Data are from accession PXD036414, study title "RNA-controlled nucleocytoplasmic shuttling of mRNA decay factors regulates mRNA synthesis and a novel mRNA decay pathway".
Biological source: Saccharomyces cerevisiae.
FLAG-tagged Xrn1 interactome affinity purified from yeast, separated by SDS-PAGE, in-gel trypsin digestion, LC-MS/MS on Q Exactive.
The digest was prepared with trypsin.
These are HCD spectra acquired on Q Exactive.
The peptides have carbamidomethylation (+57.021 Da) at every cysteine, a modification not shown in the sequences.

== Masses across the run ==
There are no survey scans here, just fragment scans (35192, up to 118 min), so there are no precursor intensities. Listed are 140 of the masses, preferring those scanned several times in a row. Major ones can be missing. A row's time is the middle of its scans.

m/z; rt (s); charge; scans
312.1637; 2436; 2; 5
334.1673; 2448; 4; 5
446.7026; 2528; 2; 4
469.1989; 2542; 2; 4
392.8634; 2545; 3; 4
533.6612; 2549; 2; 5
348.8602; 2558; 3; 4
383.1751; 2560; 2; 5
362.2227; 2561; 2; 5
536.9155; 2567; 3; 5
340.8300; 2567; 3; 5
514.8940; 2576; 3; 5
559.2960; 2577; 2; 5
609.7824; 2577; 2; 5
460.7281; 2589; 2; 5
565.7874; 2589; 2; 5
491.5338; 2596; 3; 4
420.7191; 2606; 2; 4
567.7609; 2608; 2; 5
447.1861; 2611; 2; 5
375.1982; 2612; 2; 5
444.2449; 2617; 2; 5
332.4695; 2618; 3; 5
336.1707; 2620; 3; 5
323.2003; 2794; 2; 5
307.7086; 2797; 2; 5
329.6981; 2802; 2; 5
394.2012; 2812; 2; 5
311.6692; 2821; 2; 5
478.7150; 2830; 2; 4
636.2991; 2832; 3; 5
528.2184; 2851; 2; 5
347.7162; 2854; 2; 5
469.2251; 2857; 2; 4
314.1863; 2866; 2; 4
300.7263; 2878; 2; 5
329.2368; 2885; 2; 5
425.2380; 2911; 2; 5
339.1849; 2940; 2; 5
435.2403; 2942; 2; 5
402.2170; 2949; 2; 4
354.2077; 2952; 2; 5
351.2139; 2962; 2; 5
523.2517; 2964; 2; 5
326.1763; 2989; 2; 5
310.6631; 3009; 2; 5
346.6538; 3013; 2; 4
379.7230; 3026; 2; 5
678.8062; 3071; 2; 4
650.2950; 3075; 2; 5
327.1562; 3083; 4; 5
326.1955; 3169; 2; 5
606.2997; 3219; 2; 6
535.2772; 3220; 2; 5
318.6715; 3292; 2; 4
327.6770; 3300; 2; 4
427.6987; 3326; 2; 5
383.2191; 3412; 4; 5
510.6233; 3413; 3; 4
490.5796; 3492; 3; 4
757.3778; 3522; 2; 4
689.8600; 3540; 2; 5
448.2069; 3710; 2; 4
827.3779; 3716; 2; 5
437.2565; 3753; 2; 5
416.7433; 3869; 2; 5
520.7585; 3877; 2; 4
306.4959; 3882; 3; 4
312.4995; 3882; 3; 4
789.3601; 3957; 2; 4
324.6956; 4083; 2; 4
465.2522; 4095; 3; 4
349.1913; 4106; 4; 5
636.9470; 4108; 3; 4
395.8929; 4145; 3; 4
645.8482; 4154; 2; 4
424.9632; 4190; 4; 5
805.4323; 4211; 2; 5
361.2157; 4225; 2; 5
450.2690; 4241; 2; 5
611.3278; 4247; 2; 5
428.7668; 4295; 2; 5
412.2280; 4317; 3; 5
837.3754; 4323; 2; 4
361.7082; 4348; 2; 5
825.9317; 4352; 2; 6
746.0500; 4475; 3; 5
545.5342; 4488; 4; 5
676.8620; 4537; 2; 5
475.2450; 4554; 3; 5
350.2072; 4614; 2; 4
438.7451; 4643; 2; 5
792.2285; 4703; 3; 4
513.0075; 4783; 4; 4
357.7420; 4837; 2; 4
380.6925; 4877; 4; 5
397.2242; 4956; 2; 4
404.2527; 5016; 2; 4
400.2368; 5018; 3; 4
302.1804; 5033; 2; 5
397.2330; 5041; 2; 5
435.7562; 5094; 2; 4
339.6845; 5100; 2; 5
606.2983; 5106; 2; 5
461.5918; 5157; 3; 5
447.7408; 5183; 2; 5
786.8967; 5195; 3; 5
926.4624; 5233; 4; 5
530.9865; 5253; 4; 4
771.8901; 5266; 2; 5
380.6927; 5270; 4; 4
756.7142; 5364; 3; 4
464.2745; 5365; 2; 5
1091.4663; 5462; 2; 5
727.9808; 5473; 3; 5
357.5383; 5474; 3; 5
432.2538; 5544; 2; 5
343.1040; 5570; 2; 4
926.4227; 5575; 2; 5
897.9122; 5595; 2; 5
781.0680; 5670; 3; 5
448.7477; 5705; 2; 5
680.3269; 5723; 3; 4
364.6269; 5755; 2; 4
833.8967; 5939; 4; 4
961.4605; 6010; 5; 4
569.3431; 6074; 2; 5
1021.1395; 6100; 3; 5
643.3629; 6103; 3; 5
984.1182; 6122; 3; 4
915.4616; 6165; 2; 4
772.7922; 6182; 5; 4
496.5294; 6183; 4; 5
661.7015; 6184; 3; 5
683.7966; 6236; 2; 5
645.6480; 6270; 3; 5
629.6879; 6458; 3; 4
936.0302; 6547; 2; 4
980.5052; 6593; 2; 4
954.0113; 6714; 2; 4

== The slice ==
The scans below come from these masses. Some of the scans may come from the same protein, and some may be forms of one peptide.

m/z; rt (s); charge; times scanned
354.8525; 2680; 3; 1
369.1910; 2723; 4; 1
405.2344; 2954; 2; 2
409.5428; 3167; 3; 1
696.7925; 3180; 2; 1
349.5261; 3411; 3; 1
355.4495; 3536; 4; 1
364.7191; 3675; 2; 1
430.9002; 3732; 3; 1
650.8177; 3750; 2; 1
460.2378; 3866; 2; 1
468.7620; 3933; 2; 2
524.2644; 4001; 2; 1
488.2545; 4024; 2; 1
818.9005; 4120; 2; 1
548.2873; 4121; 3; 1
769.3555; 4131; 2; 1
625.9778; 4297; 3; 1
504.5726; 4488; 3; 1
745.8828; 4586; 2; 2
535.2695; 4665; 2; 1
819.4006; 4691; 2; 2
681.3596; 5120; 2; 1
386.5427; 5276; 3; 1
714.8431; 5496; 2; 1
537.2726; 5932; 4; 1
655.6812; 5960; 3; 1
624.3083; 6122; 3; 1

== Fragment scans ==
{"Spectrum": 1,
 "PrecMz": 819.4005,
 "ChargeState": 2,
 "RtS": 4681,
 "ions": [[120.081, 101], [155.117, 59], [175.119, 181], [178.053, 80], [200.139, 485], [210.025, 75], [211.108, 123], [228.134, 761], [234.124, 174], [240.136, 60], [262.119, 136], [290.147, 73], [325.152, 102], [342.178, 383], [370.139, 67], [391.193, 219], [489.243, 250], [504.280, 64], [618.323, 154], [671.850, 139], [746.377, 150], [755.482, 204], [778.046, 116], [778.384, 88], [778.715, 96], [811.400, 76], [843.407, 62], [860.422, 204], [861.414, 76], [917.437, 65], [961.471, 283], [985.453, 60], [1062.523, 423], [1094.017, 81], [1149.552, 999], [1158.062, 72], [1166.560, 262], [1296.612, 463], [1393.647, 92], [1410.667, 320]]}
Peak annotations:
immonium F 120.081
y1 175.119
a2 200.139
b2-NH3 211.108
b2 228.134
int NF-CO 234.124
int NF 262.119
y2 290.147
b3-NH3 325.152
b3 342.178
y3 391.193
b4 489.243
y4 504.280
y5 618.323
y6 746.377
b7 778.384
y7-NH3 843.407
y7 860.422
y8 961.471
y9 1062.523
y10 1149.552
y11 1296.612
y12-NH3 1393.647
y12 1410.667
Putative peptide: NLNFSTTNQNLTDR (0.99)

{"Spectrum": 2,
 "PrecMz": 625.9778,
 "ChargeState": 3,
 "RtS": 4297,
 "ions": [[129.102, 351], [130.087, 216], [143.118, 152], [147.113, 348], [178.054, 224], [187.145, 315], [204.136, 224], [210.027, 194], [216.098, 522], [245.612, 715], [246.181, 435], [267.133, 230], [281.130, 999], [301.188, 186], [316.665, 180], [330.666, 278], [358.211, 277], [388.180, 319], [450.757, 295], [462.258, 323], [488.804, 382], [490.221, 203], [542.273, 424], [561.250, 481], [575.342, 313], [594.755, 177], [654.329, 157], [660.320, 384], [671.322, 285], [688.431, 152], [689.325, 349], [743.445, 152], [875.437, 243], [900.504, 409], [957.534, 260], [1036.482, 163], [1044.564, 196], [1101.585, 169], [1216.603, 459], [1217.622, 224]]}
Peak annotations:
y1-H2O 129.102
y1-NH3 130.087
y1 147.113
b4²⁺ 245.612
y2 246.181
b5²⁺ 281.130
b6²⁺ 330.666
b7²⁺ 388.180
y8²⁺ 450.757
y4 462.258
b4 490.221
b5 561.250
y5 575.342
b12²⁺ 594.755
b6 660.320
y6 688.431
y8 900.504
y9 957.534
y10 1044.564
y11 1101.585
y12 1216.603
Putative peptide: HSHQAVN[+0.9840]GSGPDLITDVK (0.99)

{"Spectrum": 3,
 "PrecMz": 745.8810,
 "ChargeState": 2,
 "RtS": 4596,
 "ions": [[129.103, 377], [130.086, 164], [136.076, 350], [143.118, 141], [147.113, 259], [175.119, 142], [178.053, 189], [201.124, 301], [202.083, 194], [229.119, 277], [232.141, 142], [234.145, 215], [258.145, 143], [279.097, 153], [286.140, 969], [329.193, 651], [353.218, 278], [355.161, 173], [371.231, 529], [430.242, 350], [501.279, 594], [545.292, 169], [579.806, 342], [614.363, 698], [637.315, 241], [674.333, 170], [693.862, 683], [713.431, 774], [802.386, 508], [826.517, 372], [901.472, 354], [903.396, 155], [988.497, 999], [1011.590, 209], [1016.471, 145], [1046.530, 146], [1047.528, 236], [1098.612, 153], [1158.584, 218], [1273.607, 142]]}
Peak annotations:
immonium Y 136.076
y1 175.119
y2 232.141
b2 279.097
y3 329.193
y4 430.242
y5 501.279
y6 614.363
y7 713.431
y8 826.517
y10 1011.590
Putative peptide: YDNSGQIVIATPGR (0.99)

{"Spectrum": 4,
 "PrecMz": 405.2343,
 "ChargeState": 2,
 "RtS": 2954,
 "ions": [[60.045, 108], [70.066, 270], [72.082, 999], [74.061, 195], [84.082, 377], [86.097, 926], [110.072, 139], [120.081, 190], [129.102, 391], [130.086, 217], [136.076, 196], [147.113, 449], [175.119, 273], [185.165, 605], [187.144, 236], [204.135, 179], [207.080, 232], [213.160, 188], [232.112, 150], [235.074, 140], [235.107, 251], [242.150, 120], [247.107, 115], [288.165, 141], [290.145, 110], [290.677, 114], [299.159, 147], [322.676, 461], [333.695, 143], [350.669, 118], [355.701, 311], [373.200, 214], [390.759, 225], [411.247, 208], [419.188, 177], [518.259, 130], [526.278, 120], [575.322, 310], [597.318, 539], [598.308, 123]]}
Peak annotations:
immonium V 72.082
immonium L/I 86.097
immonium H 110.072
y1 175.119
a2 185.165
b2 213.160
y5²⁺ 299.159
y6²⁺ 355.701
y3 411.247
y4 526.278
Putative peptide: VLADHVR (0.99)

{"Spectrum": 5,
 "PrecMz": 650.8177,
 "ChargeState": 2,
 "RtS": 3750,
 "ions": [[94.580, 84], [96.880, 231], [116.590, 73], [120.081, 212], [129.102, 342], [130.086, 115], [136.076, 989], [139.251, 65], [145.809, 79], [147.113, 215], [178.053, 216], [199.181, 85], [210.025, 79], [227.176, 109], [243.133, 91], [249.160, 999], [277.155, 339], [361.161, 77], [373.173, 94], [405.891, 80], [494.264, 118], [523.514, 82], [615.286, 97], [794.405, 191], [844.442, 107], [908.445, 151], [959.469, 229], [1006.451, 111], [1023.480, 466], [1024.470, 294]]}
Peak annotations:
y1-H2O 129.102
y1-NH3 130.086
immonium Y 136.076
y1 147.113
a2 249.160
b2 277.155
y4 494.264
y7 794.405
y8 908.445
y9-NH3 1006.451
y9 1023.480
Putative peptide: YLDNSNVM[+15.9949]TVK with an M+1 precursor (0.99)

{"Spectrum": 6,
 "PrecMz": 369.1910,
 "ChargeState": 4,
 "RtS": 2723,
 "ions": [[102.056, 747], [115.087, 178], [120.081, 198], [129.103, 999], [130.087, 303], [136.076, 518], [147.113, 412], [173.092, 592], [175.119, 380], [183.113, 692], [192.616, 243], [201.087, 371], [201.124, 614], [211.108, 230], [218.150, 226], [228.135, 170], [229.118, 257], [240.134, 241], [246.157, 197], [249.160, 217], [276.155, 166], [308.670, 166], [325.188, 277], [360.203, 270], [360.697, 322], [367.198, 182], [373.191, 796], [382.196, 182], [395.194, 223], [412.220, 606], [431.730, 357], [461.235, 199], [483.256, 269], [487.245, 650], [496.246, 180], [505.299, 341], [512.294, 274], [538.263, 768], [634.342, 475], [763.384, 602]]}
Peak annotations:
immonium E 102.056
y1-H2O 129.103
y1-NH3 130.087
y1 147.113
int PAA 240.134
y2 276.155
y5-H2O²⁺ 308.670
y6-H2O²⁺ 373.191
y6²⁺ 382.196
b4-NH3 395.194
b4 412.220
y7²⁺ 431.730
b5 483.256
y8-H2O²⁺ 487.245
y8²⁺ 496.246
y4 505.299
y5 634.342
y6 763.384
Putative peptide: DKPAAEVEETKEK (0.99)

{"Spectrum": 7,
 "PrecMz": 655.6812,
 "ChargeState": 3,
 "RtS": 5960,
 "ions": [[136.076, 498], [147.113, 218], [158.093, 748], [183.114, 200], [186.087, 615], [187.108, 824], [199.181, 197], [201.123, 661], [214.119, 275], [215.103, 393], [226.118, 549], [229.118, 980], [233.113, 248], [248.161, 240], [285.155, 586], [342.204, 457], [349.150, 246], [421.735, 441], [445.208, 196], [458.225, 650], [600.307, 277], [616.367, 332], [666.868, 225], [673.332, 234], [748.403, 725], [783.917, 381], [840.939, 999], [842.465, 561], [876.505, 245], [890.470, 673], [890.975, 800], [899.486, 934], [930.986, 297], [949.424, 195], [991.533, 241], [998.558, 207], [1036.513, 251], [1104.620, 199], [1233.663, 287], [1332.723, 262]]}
Peak annotations:
immonium Y 136.076
a2 158.093
b2 186.087
int VE-CO 201.123
int VN 214.119
int VE 229.118
b3 285.155
int VEL 342.204
int NAY 349.150
b11-H2O²⁺ 600.307
y11²⁺ 666.868
b12²⁺ 673.332
y6 748.403
y13²⁺ 783.917
y14²⁺ 840.939
y7 876.505
y15²⁺ 890.470
y15²⁺ isotope 890.975
y8 991.533
y9 1104.620
y10 1233.663
y11 1332.723
Putative peptide: NAVNAYVELDKQIFQGR (0.99)

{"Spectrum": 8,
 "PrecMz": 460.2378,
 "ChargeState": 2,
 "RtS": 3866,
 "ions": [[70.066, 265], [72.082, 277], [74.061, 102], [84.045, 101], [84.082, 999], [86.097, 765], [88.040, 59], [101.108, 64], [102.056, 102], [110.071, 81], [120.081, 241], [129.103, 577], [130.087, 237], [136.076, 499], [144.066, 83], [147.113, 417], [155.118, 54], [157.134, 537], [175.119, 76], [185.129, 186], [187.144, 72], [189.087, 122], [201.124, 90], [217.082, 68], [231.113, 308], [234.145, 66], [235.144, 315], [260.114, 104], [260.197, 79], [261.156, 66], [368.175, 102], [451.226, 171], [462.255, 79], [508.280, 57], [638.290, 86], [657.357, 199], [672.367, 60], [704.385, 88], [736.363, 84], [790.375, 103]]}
Peak annotations:
immonium K-NH3 84.082
immonium L/I 86.097
immonium D 88.040
a1 101.108
y1-H2O 129.103
y1-NH3 130.087
y1 147.113
y2 260.197
prec-NH3²⁺ 451.226
y6 790.375
Putative peptide: KDDNWLK with an M+1 precursor (0.65)

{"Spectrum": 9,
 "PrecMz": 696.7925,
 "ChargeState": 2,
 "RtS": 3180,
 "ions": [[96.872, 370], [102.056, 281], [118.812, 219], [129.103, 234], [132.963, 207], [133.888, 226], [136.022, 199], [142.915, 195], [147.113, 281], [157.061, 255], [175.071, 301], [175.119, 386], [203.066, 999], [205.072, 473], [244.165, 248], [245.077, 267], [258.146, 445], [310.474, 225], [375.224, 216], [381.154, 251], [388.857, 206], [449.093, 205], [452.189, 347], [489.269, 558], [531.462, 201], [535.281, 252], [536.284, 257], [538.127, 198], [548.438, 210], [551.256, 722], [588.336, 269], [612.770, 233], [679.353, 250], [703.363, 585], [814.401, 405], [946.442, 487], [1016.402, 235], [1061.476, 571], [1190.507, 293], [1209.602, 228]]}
Peak annotations:
immonium E 102.056
y1-H2O 129.103
y1 147.113
a2 175.071
b2 203.066
int DE 245.077
y2-H2O 258.146
y3 375.224
y4 489.269
y5 588.336
y6 703.363
y7-NH3 814.401
y8 946.442
y9 1061.476
Putative peptide: SDEDDQDVNVEK (0.99)

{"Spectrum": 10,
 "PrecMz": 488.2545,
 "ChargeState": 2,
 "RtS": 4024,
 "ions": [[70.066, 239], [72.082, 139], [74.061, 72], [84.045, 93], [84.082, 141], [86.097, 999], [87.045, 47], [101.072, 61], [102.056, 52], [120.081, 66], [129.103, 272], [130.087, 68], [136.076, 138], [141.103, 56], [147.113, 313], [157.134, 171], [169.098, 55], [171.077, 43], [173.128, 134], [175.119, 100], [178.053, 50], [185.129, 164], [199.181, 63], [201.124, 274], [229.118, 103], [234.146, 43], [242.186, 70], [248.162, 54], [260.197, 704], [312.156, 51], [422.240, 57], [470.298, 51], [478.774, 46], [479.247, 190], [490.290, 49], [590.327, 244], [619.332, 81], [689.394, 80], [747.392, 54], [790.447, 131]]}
Peak annotations:
immonium T 74.061
immonium E-H2O 84.045
immonium K-NH3 84.082
immonium L/I 86.097
a1 101.072
immonium E 102.056
y1-H2O 129.103
y1-NH3 130.087
y1 147.113
y2 248.162
prec-H2O²⁺ 479.247
y4 490.290
y5 619.332
Putative peptide: QDIEELTK (0.98)

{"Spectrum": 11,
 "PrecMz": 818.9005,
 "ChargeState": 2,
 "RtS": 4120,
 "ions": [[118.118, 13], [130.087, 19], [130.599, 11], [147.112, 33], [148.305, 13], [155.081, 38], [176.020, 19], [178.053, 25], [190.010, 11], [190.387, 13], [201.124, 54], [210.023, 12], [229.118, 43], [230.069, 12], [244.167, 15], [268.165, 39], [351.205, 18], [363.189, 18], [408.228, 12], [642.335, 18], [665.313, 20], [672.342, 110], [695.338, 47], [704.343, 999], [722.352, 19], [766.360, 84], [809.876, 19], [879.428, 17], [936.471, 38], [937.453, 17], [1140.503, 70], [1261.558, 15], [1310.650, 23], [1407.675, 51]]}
Peak annotations: -
Putative peptide: none found

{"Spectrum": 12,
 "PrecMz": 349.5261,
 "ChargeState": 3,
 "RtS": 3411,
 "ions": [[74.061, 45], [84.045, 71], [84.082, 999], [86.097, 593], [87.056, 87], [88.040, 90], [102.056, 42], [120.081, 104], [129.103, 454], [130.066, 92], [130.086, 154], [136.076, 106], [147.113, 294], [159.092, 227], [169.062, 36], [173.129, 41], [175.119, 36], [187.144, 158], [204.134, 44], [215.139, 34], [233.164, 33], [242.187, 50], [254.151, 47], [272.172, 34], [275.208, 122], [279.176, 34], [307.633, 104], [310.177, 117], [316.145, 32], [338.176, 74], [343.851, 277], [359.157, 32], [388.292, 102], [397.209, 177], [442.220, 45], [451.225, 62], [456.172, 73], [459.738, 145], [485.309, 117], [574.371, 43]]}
Peak annotations:
y1²⁺ 74.061
immonium K-NH3 84.082
immonium L/I 86.097
immonium N 87.056
immonium D 88.040
y1-H2O 129.103
y1-NH3 130.086
y1 147.113
immonium W 159.092
int LK 242.187
y2 275.208
y4-NH3²⁺ 279.176
prec-NH3³⁺ 343.851
b3 359.157
y3 388.292
b7-NH3²⁺ 442.220
y7-NH3²⁺ 451.225
b4-NH3 456.172
y7²⁺ 459.738
y4 574.371
Putative peptide: KDDNWLKK (0.99)

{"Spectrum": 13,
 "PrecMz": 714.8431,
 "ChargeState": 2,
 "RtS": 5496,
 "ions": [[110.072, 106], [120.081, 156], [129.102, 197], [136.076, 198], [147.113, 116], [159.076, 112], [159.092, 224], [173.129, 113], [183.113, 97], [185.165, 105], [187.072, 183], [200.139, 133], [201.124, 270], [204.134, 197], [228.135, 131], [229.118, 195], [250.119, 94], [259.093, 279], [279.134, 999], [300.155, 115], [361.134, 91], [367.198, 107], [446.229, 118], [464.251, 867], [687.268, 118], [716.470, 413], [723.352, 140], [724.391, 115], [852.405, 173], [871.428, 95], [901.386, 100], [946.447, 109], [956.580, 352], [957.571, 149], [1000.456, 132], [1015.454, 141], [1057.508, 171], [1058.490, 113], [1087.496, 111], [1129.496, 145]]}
Peak annotations:
immonium F 120.081
y1-H2O 129.102
immonium Y 136.076
y1 147.113
y2 204.134
b2 259.093
int ELG 300.155
y3 367.198
y4 464.251
b6-H2O 687.268
y7 871.428
y9 1057.508
Putative peptide: EELGEM[+15.9949]FLPYGK (0.99)

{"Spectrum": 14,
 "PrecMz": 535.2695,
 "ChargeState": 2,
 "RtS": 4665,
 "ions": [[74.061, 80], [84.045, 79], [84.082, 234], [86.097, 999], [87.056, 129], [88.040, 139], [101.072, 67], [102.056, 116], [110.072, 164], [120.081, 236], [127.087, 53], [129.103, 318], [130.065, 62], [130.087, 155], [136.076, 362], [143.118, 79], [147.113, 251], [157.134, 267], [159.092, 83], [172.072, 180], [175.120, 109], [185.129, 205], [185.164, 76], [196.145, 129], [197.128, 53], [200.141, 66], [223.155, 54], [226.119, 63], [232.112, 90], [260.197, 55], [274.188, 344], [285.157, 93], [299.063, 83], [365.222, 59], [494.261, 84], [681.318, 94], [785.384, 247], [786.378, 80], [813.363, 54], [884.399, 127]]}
Peak annotations:
immonium E-H2O 84.045
immonium K-NH3 84.082
immonium L/I 86.097
a1 87.056
immonium Q 101.072
immonium E 102.056
immonium F 120.081
y1-H2O 129.103
y1-NH3 130.087
immonium Y 136.076
y1 147.113
b2 172.072
b3 285.157
y3 365.222
y4 494.261
y6 785.384
Putative peptide: NGLYQEAFK (0.99)

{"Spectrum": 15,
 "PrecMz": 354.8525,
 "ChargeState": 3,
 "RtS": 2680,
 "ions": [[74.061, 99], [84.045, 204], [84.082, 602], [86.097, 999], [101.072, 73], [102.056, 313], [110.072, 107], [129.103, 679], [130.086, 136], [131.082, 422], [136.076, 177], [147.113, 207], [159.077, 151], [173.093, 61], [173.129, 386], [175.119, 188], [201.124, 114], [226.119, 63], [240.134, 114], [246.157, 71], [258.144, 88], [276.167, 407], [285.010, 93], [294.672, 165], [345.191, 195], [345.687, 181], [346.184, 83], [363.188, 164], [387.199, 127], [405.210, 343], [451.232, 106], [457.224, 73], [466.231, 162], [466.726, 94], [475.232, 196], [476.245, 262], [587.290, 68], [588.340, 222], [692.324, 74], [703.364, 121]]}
Peak annotations:
immonium T 74.061
immonium E-H2O 84.045
immonium K-NH3 84.082
immonium L/I 86.097
immonium E 102.056
y1 175.119
y2 276.167
y3-H2O 387.199
y3 405.210
y8-H2O²⁺ 466.231
y8-NH3²⁺ 466.726
y8²⁺ 475.232
y4 476.245
y6 692.324
Putative peptide: IKESEAETR (0.99)

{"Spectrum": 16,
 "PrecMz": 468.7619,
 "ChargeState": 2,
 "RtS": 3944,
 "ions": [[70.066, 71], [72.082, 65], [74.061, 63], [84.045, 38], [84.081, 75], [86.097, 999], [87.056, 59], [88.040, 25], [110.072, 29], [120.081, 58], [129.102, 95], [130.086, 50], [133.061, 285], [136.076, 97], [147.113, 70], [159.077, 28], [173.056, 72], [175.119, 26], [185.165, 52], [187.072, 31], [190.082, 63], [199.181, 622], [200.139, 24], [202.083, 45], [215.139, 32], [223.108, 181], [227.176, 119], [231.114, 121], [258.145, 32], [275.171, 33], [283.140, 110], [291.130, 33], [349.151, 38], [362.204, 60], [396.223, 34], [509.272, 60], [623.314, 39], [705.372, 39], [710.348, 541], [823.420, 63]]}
Peak annotations:
immonium Q-NH3 84.045
immonium K-NH3 84.081
immonium L/I 86.097
immonium N 87.056
immonium F 120.081
y1-H2O 129.102
y1-NH3 130.086
y1 147.113
a2 199.181
int SN 202.083
b2 227.176
y2-NH3 258.145
y2 275.171
int SNF 349.151
y3 362.204
y4 509.272
y5 623.314
y6 710.348
Putative peptide: LISNFSQK (0.99)

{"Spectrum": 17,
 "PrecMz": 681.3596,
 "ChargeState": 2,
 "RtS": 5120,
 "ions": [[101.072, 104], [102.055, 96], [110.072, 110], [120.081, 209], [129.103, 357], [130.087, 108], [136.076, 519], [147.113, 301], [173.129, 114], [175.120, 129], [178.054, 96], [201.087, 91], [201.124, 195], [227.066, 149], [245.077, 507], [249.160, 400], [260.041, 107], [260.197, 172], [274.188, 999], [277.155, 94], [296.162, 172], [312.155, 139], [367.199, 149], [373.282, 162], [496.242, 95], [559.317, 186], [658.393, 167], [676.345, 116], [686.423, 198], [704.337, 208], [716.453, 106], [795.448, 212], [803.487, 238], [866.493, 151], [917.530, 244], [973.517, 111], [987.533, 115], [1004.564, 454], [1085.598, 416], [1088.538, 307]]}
Peak annotations:
immonium Q 101.072
immonium E 102.055
immonium H 110.072
y1 175.120
y2 274.188
b3 296.162
b4 367.199
b5 496.242
y5 559.317
y6 658.393
a7 676.345
b7 704.337
y7 795.448
y8 866.493
b10 973.517
b11 1088.538
Putative peptide: [-17.0265]-QALAEAHVIGDVR (0.90)
Likely co-fragmented peptide: EDISNSTEILLK (2+), giving y1 147.113, b2 245.077, y2 260.197, y3 373.282, y6 716.453, y7 803.487, y8 917.530, y9 1004.564

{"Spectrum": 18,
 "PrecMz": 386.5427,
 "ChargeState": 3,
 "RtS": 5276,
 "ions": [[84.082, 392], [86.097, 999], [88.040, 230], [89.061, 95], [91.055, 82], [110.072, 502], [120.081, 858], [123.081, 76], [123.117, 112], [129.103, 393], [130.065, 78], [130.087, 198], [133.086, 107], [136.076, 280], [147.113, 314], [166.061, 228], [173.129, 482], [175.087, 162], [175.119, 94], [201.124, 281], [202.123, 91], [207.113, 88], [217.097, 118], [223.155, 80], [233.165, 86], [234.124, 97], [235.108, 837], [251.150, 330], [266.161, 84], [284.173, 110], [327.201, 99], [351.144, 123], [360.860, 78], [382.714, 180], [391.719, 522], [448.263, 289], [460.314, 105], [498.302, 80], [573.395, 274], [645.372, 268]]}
Peak annotations:
immonium K-NH3 84.082
immonium L/I 86.097
a1 88.040
immonium H 110.072
immonium F 120.081
y1-H2O 129.103
y1-NH3 130.087
y1 147.113
int IH-CO 223.155
a2 235.108
int IH 251.150
y2-H2O 266.161
y2 284.173
y6-H2O²⁺ 382.714
y6²⁺ 391.719
y7²⁺ 448.263
y4 498.302
y5 645.372
Putative peptide: DFIHFTLHK (0.99)

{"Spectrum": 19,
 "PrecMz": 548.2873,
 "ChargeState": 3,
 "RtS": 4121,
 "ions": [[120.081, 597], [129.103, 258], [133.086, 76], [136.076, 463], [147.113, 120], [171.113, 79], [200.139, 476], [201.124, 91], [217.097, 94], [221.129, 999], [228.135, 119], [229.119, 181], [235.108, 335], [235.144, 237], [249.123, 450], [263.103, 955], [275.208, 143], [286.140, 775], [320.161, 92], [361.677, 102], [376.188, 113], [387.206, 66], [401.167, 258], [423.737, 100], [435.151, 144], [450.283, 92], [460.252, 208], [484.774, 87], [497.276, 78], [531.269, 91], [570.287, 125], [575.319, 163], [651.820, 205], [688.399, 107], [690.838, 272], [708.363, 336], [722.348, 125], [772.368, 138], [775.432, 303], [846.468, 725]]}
Peak annotations:
immonium F 120.081
y1-H2O 129.103
immonium Y 136.076
y1 147.113
a2 200.139
b2 228.135
y3 450.283
y9²⁺ 570.287
y10²⁺ 651.820
y11²⁺ 708.363
Putative peptide: NILYTSKEEDFRK (0.90)

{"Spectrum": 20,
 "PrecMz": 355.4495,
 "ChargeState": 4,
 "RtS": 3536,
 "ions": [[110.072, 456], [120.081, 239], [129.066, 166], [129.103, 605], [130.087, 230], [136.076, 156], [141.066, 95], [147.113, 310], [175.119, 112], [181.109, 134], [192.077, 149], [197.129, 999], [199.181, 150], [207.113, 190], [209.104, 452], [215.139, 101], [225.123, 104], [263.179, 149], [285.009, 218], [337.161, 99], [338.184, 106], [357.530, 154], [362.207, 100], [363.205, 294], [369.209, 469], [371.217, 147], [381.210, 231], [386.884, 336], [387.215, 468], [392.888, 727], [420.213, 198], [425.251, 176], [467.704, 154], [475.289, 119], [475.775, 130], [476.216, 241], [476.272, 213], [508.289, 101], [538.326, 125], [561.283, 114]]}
Peak annotations:
immonium H 110.072
y1-H2O 129.103
y1-NH3 130.087
y1 147.113
a2 215.139
b2-H2O 225.123
y4²⁺ 263.179
int AHQ 337.161
y6-H2O²⁺ 362.207
y9³⁺ 369.209
y6²⁺ 371.217
y10³⁺ 392.888
y8-H2O²⁺ 475.775
b5-H2O 561.283
Putative peptide: ELAHQVTDHLKK (0.90)

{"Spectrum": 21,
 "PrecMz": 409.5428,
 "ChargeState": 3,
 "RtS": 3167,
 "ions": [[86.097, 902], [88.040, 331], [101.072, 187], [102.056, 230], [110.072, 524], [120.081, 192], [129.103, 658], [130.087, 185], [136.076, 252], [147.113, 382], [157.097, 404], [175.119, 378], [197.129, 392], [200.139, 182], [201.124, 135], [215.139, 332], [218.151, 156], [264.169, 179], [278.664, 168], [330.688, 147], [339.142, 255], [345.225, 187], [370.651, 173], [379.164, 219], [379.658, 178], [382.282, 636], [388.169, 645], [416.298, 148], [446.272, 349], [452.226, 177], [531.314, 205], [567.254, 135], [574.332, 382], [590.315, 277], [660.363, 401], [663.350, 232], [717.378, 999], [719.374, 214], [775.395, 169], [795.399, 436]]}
Peak annotations:
immonium L/I 86.097
immonium D 88.040
immonium E 102.056
immonium H 110.072
y1-H2O 129.103
y1-NH3 130.087
y1 147.113
y3-NH3²⁺ 200.139
y4-H2O²⁺ 264.169
y5²⁺ 330.688
b3 339.142
y3 416.298
b4 452.226
b5 567.254
y5 660.363
y6 775.395
Putative peptide: HSNIDDEIRK (0.99)

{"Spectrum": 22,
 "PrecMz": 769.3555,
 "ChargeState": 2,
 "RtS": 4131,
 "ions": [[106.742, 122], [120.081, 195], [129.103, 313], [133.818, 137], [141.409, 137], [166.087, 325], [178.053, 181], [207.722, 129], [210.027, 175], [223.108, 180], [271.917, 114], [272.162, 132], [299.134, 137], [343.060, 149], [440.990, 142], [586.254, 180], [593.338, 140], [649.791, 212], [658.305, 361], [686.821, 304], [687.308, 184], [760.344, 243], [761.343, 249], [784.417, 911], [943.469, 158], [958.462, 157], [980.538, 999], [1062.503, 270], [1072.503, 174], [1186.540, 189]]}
Peak annotations:
immonium F 120.081
y1 166.087
y2 223.108
b11-NH3²⁺ 649.791
b11²⁺ 658.305
b12²⁺ 686.821
prec-H2O²⁺ 760.344
b8 943.469
b9 1072.503
b10 1186.540
Putative peptide: KKLDVDDEENEGF (0.90)

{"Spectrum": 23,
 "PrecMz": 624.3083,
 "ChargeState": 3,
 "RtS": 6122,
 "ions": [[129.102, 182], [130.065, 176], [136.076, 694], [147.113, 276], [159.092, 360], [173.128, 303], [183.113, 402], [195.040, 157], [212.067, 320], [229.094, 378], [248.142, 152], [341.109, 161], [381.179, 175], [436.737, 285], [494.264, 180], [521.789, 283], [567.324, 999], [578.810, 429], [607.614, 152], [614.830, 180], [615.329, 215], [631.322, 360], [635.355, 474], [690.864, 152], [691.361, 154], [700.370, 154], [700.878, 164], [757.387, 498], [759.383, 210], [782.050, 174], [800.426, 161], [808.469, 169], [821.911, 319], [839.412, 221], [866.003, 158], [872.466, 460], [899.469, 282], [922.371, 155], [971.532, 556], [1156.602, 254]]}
Peak annotations:
y1-H2O 129.102
y1 147.113
b2-NH3 212.067
b2 229.094
b3-NH3 341.109
y3 381.179
y7²⁺ 436.737
y4 494.264
y9²⁺ 521.789
y5-CH4SO 567.324
y10²⁺ 578.810
y5 631.322
y11²⁺ 635.355
y12-H2O²⁺ 690.864
y12-NH3²⁺ 691.361
y13²⁺ 757.387
y6 759.383
y7-CH4SO 808.469
y14²⁺ 821.911
y7 872.466
y8 971.532
y10 1156.602
Putative peptide: NNEDELNAVIQHLM[+15.9949]SK (0.90)

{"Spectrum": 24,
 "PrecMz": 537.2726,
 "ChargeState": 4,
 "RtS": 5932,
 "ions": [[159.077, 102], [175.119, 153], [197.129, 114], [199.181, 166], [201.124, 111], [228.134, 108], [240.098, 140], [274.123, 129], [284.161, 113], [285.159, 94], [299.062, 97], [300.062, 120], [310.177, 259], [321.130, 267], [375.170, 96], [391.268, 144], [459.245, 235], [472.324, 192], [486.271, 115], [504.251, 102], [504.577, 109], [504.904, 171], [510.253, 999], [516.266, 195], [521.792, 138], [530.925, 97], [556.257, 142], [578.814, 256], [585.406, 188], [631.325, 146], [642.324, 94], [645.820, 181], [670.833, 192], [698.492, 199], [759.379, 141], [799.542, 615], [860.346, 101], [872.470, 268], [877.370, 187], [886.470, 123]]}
Relative to scan 23, this peptide measures about 275.16 Da heavier. Shared peaks include that scan's y5, y6, y7, y9²⁺ and y10²⁺. Moved by the same mass: scan 23's b2 to 504.251 (b4 here).
Peak annotations:
y8²⁺ 486.271
b4 504.251
y9²⁺ 521.792
y10²⁺ 578.814
y5 631.325
y6 759.379
b7-NH3 860.346
y7 872.470
b7 877.370
Putative peptide: FKNNEDELNAVIQHLM[+15.9949]SK (0.90)
Likely co-fragmented peptide: LCTLLIAIR (2+), giving y1 175.119, b2 274.123, b3 375.170, y4 472.324, y5 585.406, y6 698.492, y7 799.542

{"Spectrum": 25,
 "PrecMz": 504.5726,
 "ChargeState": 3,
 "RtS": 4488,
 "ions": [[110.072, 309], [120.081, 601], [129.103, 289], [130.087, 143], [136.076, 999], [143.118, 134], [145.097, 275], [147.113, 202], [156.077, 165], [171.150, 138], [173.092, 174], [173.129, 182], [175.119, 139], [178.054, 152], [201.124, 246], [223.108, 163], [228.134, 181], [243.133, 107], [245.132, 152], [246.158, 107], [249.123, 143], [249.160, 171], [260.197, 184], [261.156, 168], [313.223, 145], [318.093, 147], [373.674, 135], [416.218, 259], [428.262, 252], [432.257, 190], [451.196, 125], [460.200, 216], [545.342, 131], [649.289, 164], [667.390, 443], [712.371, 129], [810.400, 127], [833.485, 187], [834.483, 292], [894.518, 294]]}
Peak annotations:
immonium H 110.072
immonium F 120.081
y1-H2O 129.103
y1-NH3 130.087
immonium Y 136.076
y1 147.113
a2 223.108
y2 261.156
y7 712.371
Putative peptide: YSIEFCGGTHVNK (0.90)

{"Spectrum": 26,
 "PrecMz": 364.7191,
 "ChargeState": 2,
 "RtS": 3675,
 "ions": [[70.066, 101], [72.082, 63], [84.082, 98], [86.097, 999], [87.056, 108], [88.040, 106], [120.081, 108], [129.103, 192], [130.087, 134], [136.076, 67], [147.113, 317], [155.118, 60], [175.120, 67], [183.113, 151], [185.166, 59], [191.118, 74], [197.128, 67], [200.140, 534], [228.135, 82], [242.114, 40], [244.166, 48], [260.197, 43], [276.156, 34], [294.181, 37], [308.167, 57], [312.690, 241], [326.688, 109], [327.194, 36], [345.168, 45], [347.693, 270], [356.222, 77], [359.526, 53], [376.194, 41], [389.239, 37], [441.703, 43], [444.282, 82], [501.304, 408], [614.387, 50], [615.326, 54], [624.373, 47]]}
Peak annotations:
immonium P 70.066
immonium K-NH3 84.082
immonium L/I 86.097
a1 87.056
y1-H2O 129.103
y1-NH3 130.087
y1 147.113
a2 200.140
b2 228.135
int GPS 242.114
y2 260.197
y4 444.282
y5 501.304
y6 614.387
Putative peptide: NLGPSIK (0.99)

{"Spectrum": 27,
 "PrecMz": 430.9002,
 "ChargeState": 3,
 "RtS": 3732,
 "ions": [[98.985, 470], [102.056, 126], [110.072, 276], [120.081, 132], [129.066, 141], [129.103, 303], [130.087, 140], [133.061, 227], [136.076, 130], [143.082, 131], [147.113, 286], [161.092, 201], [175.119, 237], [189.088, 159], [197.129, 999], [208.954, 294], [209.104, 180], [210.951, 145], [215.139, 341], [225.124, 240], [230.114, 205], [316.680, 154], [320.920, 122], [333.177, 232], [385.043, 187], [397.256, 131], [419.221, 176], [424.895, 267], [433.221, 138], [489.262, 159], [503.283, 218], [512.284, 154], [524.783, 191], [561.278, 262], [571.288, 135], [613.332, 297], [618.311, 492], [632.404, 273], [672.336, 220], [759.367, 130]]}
Peak annotations:
a1 102.056
immonium H 110.072
y1-H2O 129.103
y1-NH3 130.087
y1 147.113
a2 215.139
b2-H2O 225.124
y3 397.256
prec-H2O³⁺ 424.895
b4-H2O 433.221
y8²⁺ 489.262
y4 512.284
y9²⁺ 524.783
b5-H2O 561.278
y5 613.332
Putative peptide: ELAHQVTDHLK (0.99)

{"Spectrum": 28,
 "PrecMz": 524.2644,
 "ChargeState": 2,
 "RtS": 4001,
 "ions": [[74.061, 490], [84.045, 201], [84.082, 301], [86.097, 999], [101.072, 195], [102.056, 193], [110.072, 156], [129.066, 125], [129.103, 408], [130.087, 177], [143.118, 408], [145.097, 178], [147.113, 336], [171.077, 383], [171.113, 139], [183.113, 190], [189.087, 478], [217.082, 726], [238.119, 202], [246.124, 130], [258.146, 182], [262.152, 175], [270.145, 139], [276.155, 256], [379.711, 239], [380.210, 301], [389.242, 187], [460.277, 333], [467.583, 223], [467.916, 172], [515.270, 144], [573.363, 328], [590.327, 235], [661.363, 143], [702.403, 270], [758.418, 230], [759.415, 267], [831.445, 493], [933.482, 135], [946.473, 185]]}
Peak annotations:
a1 74.061
immonium E-H2O 84.045
immonium K-NH3 84.082
immonium L/I 86.097
immonium E 102.056
y1-H2O 129.103
y1-NH3 130.087
y1 147.113
a2 189.087
b2 217.082
y2-H2O 258.146
y2 276.155
y3 389.242
y4 460.277
y5 573.363
y6 702.403
y7 831.445
y8 946.473
Putative peptide: TDEELAIEK (0.99)

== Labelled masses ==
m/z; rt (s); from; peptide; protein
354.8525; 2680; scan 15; IKESEAETR; MRD1
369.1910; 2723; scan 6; DKPAAEVEETKEK; NOP56
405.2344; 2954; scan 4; VLADHVR; ALA1
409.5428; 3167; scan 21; HSNIDDEIRK; MRD1
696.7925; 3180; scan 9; SDEDDQDVNVEK; SSF2
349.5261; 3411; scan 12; KDDNWLKK; MAK5
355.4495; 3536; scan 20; ELAHQVTDHLKK; MAK5
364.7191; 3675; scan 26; NLGPSIK; NOP56
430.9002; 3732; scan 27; ELAHQVTDHLK; MAK5
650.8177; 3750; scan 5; YLDNSNVM[+15.9949]TVK with an M+1 precursor; RGR1
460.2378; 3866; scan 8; KDDNWLK with an M+1 precursor (uncertain); MAK5, if the peptide is right
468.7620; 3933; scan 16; LISNFSQK; MAK5
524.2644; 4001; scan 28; TDEELAIEK; MRD1
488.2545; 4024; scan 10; QDIEELTK; VPS1
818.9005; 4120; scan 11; not assigned; -
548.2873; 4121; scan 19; NILYTSKEEDFRK; MRD1
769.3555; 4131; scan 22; KKLDVDDEENEGF; MRD1
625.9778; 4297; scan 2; HSHQAVN[+0.9840]GSGPDLITDVK; MRD1
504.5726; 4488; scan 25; YSIEFCGGTHVNK; ALA1
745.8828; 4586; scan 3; YDNSGQIVIATPGR; MAK5
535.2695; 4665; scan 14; NGLYQEAFK; SRP72
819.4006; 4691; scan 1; NLNFSTTNQNLTDR; MRD1
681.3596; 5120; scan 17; [-17.0265]-QALAEAHVIGDVR; MRD1
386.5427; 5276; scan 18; DFIHFTLHK; PUS7
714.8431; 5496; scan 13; EELGEM[+15.9949]FLPYGK; MRD1
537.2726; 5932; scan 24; FKNNEDELNAVIQHLM[+15.9949]SK; MAK5
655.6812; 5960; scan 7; NAVNAYVELDKQIFQGR; MRD1
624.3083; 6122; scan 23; NNEDELNAVIQHLM[+15.9949]SK; MAK5

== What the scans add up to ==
- Scans 1, 2, 7, 13, 15, 17, 19, 21, 22 and 28: 10 peptides of Multiple RNA-binding domain-containing protein 1 (MRD1, Q06106). These scans cover residues 30-47, 138-147, 294-302, 332-340, 351-363, 398-414, 495-507, 546-557, 669-682 and 875-887 of its 887 residues.
- Scans 3, 12, 16, 20, 23, 24 and 27: 7 peptides of ATP-dependent RNA helicase MAK5 (MAK5, P38112). These scans cover residues 233-240, 254-265, 296-309, 400-417 and 660-667 of its 773 residues. Scan 8 may belong here too.
- Scans 4 and 25: 2 peptides of Alanine--tRNA ligase, mitochondrial (ALA1, P40825). These scans cover residues 326-332 and 739-751 of its 983 residues.
- Scans 6 and 26: 2 peptides of Nucleolar protein 56 (NOP56, Q12460). These scans cover residues 104-110 and 438-450 of its 504 residues.